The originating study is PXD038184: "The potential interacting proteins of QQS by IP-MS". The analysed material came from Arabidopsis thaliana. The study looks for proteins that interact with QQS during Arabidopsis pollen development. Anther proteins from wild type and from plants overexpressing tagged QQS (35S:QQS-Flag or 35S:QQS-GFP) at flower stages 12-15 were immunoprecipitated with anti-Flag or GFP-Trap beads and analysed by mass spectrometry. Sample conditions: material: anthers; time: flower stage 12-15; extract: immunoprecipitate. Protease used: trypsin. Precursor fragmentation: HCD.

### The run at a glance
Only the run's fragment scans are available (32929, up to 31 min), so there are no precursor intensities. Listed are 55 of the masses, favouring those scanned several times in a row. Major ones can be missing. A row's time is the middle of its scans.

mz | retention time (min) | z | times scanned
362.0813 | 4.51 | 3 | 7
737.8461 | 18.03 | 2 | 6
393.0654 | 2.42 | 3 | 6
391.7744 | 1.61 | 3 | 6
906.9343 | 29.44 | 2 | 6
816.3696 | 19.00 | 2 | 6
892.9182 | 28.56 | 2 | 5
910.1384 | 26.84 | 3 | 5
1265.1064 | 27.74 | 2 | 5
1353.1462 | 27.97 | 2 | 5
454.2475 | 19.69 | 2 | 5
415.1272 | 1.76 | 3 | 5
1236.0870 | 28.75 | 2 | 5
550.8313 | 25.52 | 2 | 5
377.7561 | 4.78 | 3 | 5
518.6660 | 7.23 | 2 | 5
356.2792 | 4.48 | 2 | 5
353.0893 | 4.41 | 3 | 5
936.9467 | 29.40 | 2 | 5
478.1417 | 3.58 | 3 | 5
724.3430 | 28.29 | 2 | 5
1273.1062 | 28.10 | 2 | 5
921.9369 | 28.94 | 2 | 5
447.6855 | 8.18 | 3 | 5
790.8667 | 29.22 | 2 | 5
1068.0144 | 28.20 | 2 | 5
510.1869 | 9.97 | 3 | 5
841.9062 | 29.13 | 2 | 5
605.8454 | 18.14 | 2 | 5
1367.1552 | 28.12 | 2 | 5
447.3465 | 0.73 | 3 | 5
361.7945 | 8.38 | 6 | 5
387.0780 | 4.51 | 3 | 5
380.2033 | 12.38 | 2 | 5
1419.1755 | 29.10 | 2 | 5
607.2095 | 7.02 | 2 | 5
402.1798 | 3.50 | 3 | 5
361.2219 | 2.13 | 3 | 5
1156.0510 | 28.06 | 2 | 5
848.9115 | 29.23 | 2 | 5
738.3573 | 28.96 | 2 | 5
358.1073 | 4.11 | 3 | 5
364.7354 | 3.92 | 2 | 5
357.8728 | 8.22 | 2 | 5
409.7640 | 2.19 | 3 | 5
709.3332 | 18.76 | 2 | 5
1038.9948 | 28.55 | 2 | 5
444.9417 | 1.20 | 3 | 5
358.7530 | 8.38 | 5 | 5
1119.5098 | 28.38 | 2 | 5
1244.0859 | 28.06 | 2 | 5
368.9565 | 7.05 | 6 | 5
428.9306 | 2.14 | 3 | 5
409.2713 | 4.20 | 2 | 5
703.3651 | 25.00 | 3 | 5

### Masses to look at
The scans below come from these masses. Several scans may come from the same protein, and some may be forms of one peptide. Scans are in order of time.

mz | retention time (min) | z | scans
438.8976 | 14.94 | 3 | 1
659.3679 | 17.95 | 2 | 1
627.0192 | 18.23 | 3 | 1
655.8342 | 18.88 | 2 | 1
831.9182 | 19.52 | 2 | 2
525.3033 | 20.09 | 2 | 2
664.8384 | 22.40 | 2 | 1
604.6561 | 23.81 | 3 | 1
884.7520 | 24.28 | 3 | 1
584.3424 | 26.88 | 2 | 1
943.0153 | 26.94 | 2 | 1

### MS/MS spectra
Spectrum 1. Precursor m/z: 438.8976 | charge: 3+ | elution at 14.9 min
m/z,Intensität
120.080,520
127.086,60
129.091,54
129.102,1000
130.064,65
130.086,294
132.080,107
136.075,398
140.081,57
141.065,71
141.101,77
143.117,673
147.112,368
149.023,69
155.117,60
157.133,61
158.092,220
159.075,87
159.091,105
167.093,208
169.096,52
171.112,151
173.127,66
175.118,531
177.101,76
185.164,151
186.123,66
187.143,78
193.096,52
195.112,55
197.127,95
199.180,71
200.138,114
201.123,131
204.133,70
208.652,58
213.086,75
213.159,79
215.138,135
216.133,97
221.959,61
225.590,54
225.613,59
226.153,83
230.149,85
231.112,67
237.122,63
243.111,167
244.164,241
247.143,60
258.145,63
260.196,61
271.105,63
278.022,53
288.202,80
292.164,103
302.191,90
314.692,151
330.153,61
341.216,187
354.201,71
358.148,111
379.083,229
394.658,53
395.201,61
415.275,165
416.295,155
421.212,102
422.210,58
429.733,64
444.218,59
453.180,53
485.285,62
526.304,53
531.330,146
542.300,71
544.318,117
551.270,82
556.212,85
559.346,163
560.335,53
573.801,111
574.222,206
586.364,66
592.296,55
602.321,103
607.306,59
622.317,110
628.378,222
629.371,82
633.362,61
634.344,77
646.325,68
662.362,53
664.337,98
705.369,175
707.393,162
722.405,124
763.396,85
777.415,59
Fragment ions:
| m/z | ion |
|---|---|
| 136.075 | immonium Y |
| 158.092 | y1-NH3 |
| 167.093 | a1 |
| 175.118 | y1 |
| 200.138 | y3-NH3^2+ |
| 208.652 | y3^2+ |
| 314.692 | y5^2+ |
| 330.153 | a2 |
| 358.148 | b2 |
| 416.295 | y3 |
| 531.330 | y4 |
| 556.212 | b4-H2O |
| 574.222 | b4 |
| 628.378 | y5 |
Plausible peptides: {"H(+57.02)YSELPDIKR": "45%", "(+57.02)-HYSELPDIKR": "25%"}
Positional isomers that this scan does not fully resolve.

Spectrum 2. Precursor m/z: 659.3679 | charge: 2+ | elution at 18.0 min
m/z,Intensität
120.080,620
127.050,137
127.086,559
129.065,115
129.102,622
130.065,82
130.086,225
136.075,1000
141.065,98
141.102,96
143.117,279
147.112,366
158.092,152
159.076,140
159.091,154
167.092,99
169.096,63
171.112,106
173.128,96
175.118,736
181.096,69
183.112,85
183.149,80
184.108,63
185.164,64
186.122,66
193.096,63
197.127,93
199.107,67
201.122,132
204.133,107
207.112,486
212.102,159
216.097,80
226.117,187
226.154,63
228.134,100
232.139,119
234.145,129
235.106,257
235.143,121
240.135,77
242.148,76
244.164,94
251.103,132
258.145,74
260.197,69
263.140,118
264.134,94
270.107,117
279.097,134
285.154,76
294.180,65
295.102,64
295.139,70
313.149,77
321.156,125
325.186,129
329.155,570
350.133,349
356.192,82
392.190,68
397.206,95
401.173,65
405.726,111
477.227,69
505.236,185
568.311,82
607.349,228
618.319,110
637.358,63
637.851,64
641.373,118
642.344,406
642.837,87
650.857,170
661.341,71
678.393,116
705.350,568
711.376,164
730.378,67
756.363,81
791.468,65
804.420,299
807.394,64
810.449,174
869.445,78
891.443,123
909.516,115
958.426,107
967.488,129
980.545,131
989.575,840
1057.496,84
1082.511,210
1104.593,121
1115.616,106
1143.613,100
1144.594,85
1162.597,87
Fragment ions:
| m/z | ion |
|---|---|
| 136.075 | immonium Y |
| 158.092 | y1-NH3 |
| 175.118 | y1 |
| 321.156 | y2-NH3 |
| 329.155 | b2 |
| 356.192 | b6^2+ |
| 392.190 | y3-NH3 |
| 397.206 | b7-NH3^2+ |
| 405.726 | b7^2+ |
| 607.349 | y5 |
| 650.857 | p-NH3^2+ |
| 678.393 | y6 |
| 711.376 | b6 |
| 791.468 | y7 |
| 810.449 | b7 |
| 909.516 | b8 |
| 980.545 | b9 |
| 989.575 | y9 |
| 1104.593 | y10 |
| 1115.616 | a10 |
| 1143.613 | b10 |
Plausible peptides: {"(+57.02)-RDPTLAVVAYR": "65%", "RD(+57.02)PTLAVVAYR": "20%"}
Positional isomers that this scan does not fully resolve.

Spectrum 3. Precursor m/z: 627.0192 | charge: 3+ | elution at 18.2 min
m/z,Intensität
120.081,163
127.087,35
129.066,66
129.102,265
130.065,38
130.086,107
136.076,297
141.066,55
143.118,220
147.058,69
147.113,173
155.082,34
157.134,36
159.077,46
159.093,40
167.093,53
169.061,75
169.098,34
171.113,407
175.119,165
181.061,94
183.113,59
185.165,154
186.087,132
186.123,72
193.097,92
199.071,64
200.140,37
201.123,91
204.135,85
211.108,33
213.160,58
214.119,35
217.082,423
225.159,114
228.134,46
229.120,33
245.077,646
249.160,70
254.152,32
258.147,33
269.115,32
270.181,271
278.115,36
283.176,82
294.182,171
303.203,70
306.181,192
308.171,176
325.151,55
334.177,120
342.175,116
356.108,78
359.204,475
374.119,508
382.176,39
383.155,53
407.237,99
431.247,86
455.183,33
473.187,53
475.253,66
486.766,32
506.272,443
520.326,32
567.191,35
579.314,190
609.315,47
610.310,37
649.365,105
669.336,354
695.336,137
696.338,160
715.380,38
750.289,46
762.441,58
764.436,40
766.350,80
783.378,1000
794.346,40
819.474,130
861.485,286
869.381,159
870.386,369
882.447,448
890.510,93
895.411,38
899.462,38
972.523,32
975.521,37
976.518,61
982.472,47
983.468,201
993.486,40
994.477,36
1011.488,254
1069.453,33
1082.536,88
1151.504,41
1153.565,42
Fragment ions:
| m/z | ion |
|---|---|
| 120.081 | immonium F |
| 129.102 | y1-H2O |
| 130.086 | y1-NH3 |
| 143.118 | a1 |
| 147.113 | y1 |
| 171.113 | b1 |
| 308.171 | b2 |
| 407.237 | b3 |
| 431.247 | y8^2+ |
| 486.766 | y9-NH3^2+ |
| 520.326 | b4 |
| 579.314 | y5 |
| 649.365 | b5 |
| 764.436 | y7 |
| 819.474 | b7 |
| 861.485 | y8 |
| 890.510 | b8 |
| 972.523 | y9-NH3 |
Plausible peptides: {"(+57.02)-LHVIELGAQPGKPSFTK": "55%", "LH(+57.02)VIELGAQPGKPSFTK": "30%"}
Positional isomers that this scan does not fully resolve.

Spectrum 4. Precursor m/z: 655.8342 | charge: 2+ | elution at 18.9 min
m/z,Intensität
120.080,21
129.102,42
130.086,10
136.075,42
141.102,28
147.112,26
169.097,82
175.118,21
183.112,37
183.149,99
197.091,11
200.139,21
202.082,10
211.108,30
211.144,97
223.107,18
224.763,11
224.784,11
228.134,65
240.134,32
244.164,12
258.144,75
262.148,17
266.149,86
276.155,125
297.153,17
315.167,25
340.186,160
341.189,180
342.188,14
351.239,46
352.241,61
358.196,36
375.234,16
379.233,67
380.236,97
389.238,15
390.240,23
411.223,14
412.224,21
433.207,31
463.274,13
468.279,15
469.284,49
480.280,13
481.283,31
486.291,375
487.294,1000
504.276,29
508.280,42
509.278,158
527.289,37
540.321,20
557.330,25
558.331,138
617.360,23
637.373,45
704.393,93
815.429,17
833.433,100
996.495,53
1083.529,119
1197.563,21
Fragment ions:
| m/z | ion |
|---|---|
| 136.075 | immonium Y |
| 175.118 | y1 |
| 200.139 | a2 |
| 211.108 | b2-NH3 |
| 228.134 | b2 |
| 262.148 | y2 |
| 297.153 | b3-H2O |
| 315.167 | b3 |
| 375.234 | y3 |
| 504.276 | y4 |
| 617.360 | y5 |
| 704.393 | y6 |
| 815.429 | y7-H2O |
| 833.433 | y7 |
| 996.495 | y8 |
| 1083.529 | y9 |
| 1197.563 | y10 |
Plausible peptides: {"LNSYESLELSR": "99%"}

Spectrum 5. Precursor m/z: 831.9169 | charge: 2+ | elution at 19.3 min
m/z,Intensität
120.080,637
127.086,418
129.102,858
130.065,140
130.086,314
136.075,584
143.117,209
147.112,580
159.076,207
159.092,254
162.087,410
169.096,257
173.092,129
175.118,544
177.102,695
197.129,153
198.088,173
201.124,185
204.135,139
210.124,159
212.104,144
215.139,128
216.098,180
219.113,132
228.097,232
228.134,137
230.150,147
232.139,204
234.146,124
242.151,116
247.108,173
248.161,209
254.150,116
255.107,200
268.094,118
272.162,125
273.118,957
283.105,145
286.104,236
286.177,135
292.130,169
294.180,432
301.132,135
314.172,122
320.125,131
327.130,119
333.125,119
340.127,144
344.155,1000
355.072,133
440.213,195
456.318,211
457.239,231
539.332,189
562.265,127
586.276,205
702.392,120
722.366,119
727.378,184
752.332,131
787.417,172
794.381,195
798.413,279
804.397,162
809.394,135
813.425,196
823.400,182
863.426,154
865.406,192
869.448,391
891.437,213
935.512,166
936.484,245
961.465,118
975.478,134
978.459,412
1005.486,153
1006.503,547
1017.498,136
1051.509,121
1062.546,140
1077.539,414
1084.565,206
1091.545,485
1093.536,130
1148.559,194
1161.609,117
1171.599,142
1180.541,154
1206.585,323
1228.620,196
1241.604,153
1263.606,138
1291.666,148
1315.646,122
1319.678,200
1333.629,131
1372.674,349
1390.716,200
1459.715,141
Fragment ions:
| m/z | ion |
|---|---|
| 120.080 | immonium F |
| 129.102 | y1-H2O |
| 130.086 | y1-NH3 |
| 147.112 | y1 |
| 255.107 | b2-H2O |
| 273.118 | b2 |
| 294.180 | y2 |
| 314.172 | ALE internal |
| 327.130 | b3-NH3 |
| 344.155 | b3 |
| 440.213 | b4-NH3 |
| 457.239 | b4 |
| 586.276 | b5 |
| 727.378 | y6 |
| 794.381 | b7 |
| 798.413 | y7 |
| 823.400 | p-NH3^2+ |
| 865.406 | b8 |
| 869.448 | y8 |
| 1005.486 | b10-H2O |
| 1006.503 | y9 |
| 1077.539 | y10 |
| 1206.585 | y11 |
| 1241.604 | b12 |
| 1319.678 | y12 |
| 1372.674 | y13-H2O |
| 1390.716 | y13 |
Plausible peptides: {"(+57.02)-SQALEAHAASFAQFK": "70%"}

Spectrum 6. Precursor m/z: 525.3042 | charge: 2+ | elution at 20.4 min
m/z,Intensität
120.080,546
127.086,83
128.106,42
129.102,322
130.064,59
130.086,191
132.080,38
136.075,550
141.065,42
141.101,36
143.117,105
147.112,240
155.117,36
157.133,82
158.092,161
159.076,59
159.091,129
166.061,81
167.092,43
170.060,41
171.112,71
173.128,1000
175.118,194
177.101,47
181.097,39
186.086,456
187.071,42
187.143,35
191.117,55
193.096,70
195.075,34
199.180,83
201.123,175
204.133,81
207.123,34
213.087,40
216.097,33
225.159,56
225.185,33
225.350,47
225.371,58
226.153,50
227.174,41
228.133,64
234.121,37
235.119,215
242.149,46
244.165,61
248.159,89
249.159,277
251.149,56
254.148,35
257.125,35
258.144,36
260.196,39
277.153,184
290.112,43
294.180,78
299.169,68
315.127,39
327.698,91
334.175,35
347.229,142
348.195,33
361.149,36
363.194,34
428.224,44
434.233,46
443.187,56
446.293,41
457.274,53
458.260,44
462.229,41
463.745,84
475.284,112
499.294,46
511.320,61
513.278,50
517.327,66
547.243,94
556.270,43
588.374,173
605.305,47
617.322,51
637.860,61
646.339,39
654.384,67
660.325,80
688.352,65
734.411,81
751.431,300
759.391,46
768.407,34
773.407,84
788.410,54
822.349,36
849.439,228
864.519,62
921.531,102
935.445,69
Fragment ions:
| m/z | ion |
|---|---|
| 129.102 | y1-H2O |
| 130.086 | y1-NH3 |
| 136.075 | immonium Y |
| 147.112 | y1 |
| 158.092 | a2 |
| 186.086 | b2 |
| 260.196 | y2 |
| 299.169 | b3 |
| 334.175 | GLY internal |
| 347.229 | y3 |
| 457.274 | y4-H2O |
| 458.260 | y4-NH3 |
| 462.229 | b4 |
| 475.284 | y4 |
| 588.374 | y5 |
| 734.411 | y6-NH3 |
| 751.431 | y6 |
| 864.519 | y7 |
| 921.531 | y8 |
Plausible peptides: {"(+57.02)-AGLYIQSLK": "85%"}

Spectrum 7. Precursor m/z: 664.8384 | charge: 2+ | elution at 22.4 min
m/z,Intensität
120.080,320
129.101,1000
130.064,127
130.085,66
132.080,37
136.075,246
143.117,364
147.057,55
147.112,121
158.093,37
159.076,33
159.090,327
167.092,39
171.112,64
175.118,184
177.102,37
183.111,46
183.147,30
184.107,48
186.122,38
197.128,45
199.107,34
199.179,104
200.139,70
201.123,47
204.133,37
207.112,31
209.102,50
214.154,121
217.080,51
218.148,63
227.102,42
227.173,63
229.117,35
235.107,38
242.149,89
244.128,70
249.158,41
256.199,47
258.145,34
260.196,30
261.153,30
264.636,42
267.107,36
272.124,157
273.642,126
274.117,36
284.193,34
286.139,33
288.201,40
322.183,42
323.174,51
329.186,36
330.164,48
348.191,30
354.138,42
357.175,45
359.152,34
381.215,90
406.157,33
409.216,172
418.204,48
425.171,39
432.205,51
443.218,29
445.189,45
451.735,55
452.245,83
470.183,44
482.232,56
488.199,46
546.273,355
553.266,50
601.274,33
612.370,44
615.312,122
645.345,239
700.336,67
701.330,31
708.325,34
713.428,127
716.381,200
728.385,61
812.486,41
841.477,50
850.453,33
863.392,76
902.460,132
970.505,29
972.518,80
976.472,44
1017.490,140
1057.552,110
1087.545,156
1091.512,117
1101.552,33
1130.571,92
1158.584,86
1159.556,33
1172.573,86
Fragment ions:
| m/z | ion |
|---|---|
| 129.101 | a1 |
| 130.085 | y1-NH3 |
| 136.075 | immonium Y |
| 147.112 | y1 |
| 200.139 | y2-H2O |
| 201.123 | y2-NH3 |
| 218.148 | y2 |
| 244.128 | a2 |
| 272.124 | b2 |
| 330.164 | SEL internal |
| 348.191 | IYA internal |
| 359.152 | b3 |
| 381.215 | y3 |
| 445.189 | DSEL internal |
| 452.245 | y4 |
| 470.183 | b4-H2O |
| 488.199 | b4 |
| 601.274 | b5 |
| 615.312 | y5 |
| 728.385 | y6 |
| 841.477 | y7 |
| 970.505 | y8 |
| 1057.552 | y9 |
| 1172.573 | y10 |
Plausible peptides: {"(+57.02)-VDSELIYAYAK": "85%"}

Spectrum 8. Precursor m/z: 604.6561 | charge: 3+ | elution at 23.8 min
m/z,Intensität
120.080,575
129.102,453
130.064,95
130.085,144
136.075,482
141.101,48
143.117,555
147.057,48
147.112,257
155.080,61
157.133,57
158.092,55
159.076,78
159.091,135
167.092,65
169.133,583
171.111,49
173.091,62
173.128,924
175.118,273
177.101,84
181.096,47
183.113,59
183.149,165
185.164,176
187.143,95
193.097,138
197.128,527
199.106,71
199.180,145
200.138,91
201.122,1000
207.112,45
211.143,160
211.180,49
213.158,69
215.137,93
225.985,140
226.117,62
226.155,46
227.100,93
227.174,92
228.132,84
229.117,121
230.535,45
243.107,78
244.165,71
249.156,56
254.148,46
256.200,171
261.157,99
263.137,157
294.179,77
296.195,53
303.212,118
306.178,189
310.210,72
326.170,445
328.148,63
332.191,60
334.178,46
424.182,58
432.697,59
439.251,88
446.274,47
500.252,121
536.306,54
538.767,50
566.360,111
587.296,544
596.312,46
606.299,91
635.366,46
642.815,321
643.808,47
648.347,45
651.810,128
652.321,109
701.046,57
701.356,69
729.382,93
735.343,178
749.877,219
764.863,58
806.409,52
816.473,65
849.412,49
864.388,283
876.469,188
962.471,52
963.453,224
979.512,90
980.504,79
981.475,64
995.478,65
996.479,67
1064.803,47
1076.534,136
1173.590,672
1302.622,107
Fragment ions:
| m/z | ion |
|---|---|
| 158.092 | y1-NH3 |
| 173.128 | a2 |
| 175.118 | y1 |
| 183.113 | b2-H2O |
| 201.122 | b2 |
| 296.195 | b3-H2O |
| 303.212 | y2 |
| 310.210 | LPV internal |
| 326.170 | PVE internal |
| 424.182 | y6-NH3^2+ |
| 432.697 | y6^2+ |
| 439.251 | LPVE internal |
| 446.274 | y3 |
| 500.252 | y12^3+ |
| 536.306 | PVEPL internal |
| 538.767 | y8^2+ |
| 587.296 | y9^2+ |
| 606.299 | y4 |
| 642.815 | y10-H2O^2+ |
| 651.810 | y10^2+ |
| 701.356 | y11^2+ |
| 735.343 | y5 |
| 749.877 | y12^2+ |
| 806.409 | y13^2+ |
| 864.388 | y6 |
| 963.453 | y7 |
| 1076.534 | y8 |
| 1173.590 | y9 |
| 1302.622 | y10 |
Plausible peptides: {"SLLPVEPLVEEC(+57.02)E(+14.02)KR": "85%"}

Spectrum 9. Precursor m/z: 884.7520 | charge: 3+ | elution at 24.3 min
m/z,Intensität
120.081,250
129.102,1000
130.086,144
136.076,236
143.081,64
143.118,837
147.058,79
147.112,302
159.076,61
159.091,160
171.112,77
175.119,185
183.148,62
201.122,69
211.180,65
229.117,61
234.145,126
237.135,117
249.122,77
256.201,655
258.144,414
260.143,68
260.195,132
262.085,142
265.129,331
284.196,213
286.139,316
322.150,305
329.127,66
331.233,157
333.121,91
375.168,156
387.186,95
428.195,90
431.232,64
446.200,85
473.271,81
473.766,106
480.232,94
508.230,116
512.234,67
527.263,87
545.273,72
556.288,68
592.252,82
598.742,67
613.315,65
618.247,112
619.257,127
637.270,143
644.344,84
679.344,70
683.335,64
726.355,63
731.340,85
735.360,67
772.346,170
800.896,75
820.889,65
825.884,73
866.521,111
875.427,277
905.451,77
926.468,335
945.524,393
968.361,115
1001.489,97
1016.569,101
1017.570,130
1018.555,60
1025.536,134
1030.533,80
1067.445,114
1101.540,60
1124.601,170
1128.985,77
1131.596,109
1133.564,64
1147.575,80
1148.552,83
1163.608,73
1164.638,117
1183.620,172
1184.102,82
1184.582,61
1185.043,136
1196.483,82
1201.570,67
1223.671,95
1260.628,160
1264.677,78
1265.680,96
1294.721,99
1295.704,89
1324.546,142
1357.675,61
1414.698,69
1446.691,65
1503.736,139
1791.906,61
Fragment ions:
| m/z | ion |
|---|---|
| 120.081 | immonium F |
| 129.102 | y1-H2O |
| 130.086 | y1-NH3 |
| 136.076 | immonium Y |
| 143.118 | a1 |
| 147.112 | y1 |
| 171.112 | b1 |
| 234.145 | y2 |
| 256.201 | a2 |
| 284.196 | b2 |
| 375.168 | NPY internal |
| 512.234 | y4 |
| 527.263 | EHFL internal |
| 726.355 | b12^2+ |
| 772.346 | y6 |
| 875.427 | b15-NH3^2+ |
| 1185.043 | y20^2+ |
| 1201.570 | y10 |
Plausible peptides: {"(+57.02)-IIIDSNNNPEHFLTTNPYYDSK": "40%"}

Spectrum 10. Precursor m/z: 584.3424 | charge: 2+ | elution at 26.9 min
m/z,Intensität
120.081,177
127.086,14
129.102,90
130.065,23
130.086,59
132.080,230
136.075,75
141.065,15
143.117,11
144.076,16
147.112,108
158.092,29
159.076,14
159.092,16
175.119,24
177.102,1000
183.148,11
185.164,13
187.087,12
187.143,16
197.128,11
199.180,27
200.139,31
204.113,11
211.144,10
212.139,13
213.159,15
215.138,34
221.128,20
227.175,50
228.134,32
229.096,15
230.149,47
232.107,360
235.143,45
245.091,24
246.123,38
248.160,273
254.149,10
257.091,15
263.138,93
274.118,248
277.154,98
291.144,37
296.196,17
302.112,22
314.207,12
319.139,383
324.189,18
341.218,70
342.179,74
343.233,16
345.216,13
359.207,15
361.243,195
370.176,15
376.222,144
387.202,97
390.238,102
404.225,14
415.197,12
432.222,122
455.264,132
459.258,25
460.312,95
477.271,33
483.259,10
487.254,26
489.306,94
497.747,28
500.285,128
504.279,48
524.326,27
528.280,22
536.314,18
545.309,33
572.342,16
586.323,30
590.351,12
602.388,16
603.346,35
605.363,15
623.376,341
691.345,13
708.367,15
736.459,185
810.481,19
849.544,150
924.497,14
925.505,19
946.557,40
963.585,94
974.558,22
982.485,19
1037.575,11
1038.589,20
Fragment ions:
| m/z | ion |
|---|---|
| 120.081 | immonium F |
| 129.102 | y1-H2O |
| 130.086 | y1-NH3 |
| 136.075 | immonium Y |
| 147.112 | y1 |
| 177.102 | a1 |
| 185.164 | VI-CO internal |
| 187.143 | IT-CO internal |
| 197.128 | IT-H2O internal |
| 199.180 | LI-CO internal |
| 200.139 | NL-CO internal |
| 213.159 | VI internal |
| 215.138 | IT internal |
| 227.175 | LI internal |
| 228.134 | NL internal |
| 230.149 | y2-H2O |
| 235.143 | YV-CO internal |
| 248.160 | y2 |
| 263.138 | YV internal |
| 277.154 | IY internal |
| 291.144 | a2 |
| 296.196 | VIT-H2O internal |
| 302.112 | b2-NH3 |
| 314.207 | VIT internal |
| 319.139 | b2 |
| 341.218 | NLI internal |
| 343.233 | y3-H2O |
| 361.243 | y3 |
| 376.222 | IYV internal |
| 390.238 | LIY internal |
| 404.225 | a3 |
| 415.197 | b3-NH3 |
| 432.222 | b3 |
| 460.312 | y4 |
| 477.271 | YVIT internal |
| 489.306 | LIYV internal |
| 504.279 | NLIY internal |
| 528.280 | b4-NH3 |
| 545.309 | b4 |
| 605.363 | y5-H2O |
| 623.376 | y5 |
| 691.345 | b5-NH3 |
| 708.367 | b5 |
| 736.459 | y6 |
| 849.544 | y7 |
| 946.557 | y8-NH3 |
| 963.585 | y8 |
Plausible peptides: {"(+57.02)-FNLIYVITK": "75%"}

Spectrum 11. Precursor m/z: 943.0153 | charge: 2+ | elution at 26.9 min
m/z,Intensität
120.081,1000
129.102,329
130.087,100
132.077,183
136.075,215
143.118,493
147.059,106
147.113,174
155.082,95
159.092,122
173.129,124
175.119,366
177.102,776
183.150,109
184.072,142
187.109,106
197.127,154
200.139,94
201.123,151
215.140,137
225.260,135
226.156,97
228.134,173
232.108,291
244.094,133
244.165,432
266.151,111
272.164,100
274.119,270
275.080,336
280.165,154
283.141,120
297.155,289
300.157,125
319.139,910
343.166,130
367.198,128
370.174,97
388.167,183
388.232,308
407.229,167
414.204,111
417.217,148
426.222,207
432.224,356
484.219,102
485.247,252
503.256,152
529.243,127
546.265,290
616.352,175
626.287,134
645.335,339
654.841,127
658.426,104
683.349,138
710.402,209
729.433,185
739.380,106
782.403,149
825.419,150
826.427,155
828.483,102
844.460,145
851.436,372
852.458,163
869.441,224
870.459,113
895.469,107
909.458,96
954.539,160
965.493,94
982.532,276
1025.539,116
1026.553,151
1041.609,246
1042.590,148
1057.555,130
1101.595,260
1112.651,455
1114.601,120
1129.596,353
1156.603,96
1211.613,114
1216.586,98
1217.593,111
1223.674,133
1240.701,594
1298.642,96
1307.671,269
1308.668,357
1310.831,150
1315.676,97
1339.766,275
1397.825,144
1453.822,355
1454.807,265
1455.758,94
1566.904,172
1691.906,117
Fragment ions:
| m/z | ion |
|---|---|
| 120.081 | immonium F |
| 175.119 | y1 |
| 177.102 | a1 |
| 319.139 | b2 |
| 388.232 | y3 |
| 432.224 | b3 |
| 485.247 | y4-H2O |
| 503.256 | y4 |
| 529.243 | b4-NH3 |
| 546.265 | b4 |
| 616.352 | y5 |
| 645.335 | b5 |
| 729.433 | y6 |
| 826.427 | b7-H2O |
| 828.483 | y7 |
| 1041.609 | y9 |
| 1057.555 | b9 |
| 1112.651 | y10 |
| 1156.603 | b10 |
| 1223.674 | y11-NH3 |
| 1240.701 | y11 |
| 1339.766 | y12 |
| 1453.822 | y13 |
| 1566.904 | y14 |
Plausible peptides: {"(+57.02)-FNLNVQAVNVLLDNVR": "70%"}

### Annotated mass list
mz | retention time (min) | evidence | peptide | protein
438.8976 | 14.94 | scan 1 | H(+57.02)YSELPDIKR (only a guess) | CHC2 (or a close relative), if the peptide is right
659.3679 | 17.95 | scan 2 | (+57.02)-RDPTLAVVAYR (site uncertain) | CHC2 (or a close relative)
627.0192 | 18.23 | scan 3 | (+57.02)-LHVIELGAQPGKPSFTK (site uncertain) | CHC2 (or a close relative)
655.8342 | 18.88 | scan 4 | LNSYESLELSR | CHC2 (or a close relative)
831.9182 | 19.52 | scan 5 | (+57.02)-SQALEAHAASFAQFK (uncertain) | CHC2 (or a close relative), if the peptide is right
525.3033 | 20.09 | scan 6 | (+57.02)-AGLYIQSLK | CHC2 (or a close relative)
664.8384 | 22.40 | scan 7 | (+57.02)-VDSELIYAYAK | CHC2 (or a close relative)
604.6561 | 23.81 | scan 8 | SLLPVEPLVEEC(+57.02)E(+14.02)KR | CHC2
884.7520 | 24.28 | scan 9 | (+57.02)-IIIDSNNNPEHFLTTNPYYDSK (only a guess) | CHC2 (or a close relative), if the peptide is right
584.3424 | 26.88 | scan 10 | (+57.02)-FNLIYVITK (uncertain) | CHC2 (or a close relative), if the peptide is right
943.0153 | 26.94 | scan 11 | (+57.02)-FNLNVQAVNVLLDNVR (uncertain) | CHC2 (or a close relative), if the peptide is right

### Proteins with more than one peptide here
- Scans 2, 3, 4, 6, 7 and 8: 6 peptides of Clathrin heavy chain 2 (CHC2, Q0WLB5). These scans cover residues 242-258, 440-450, 634-642, 852-866, 926-936 and 1183-1193 of its 1703 residues. 5 of the peptides could also come from a close relative. Scans 1, 5, 9, 10 and 11 may belong here too.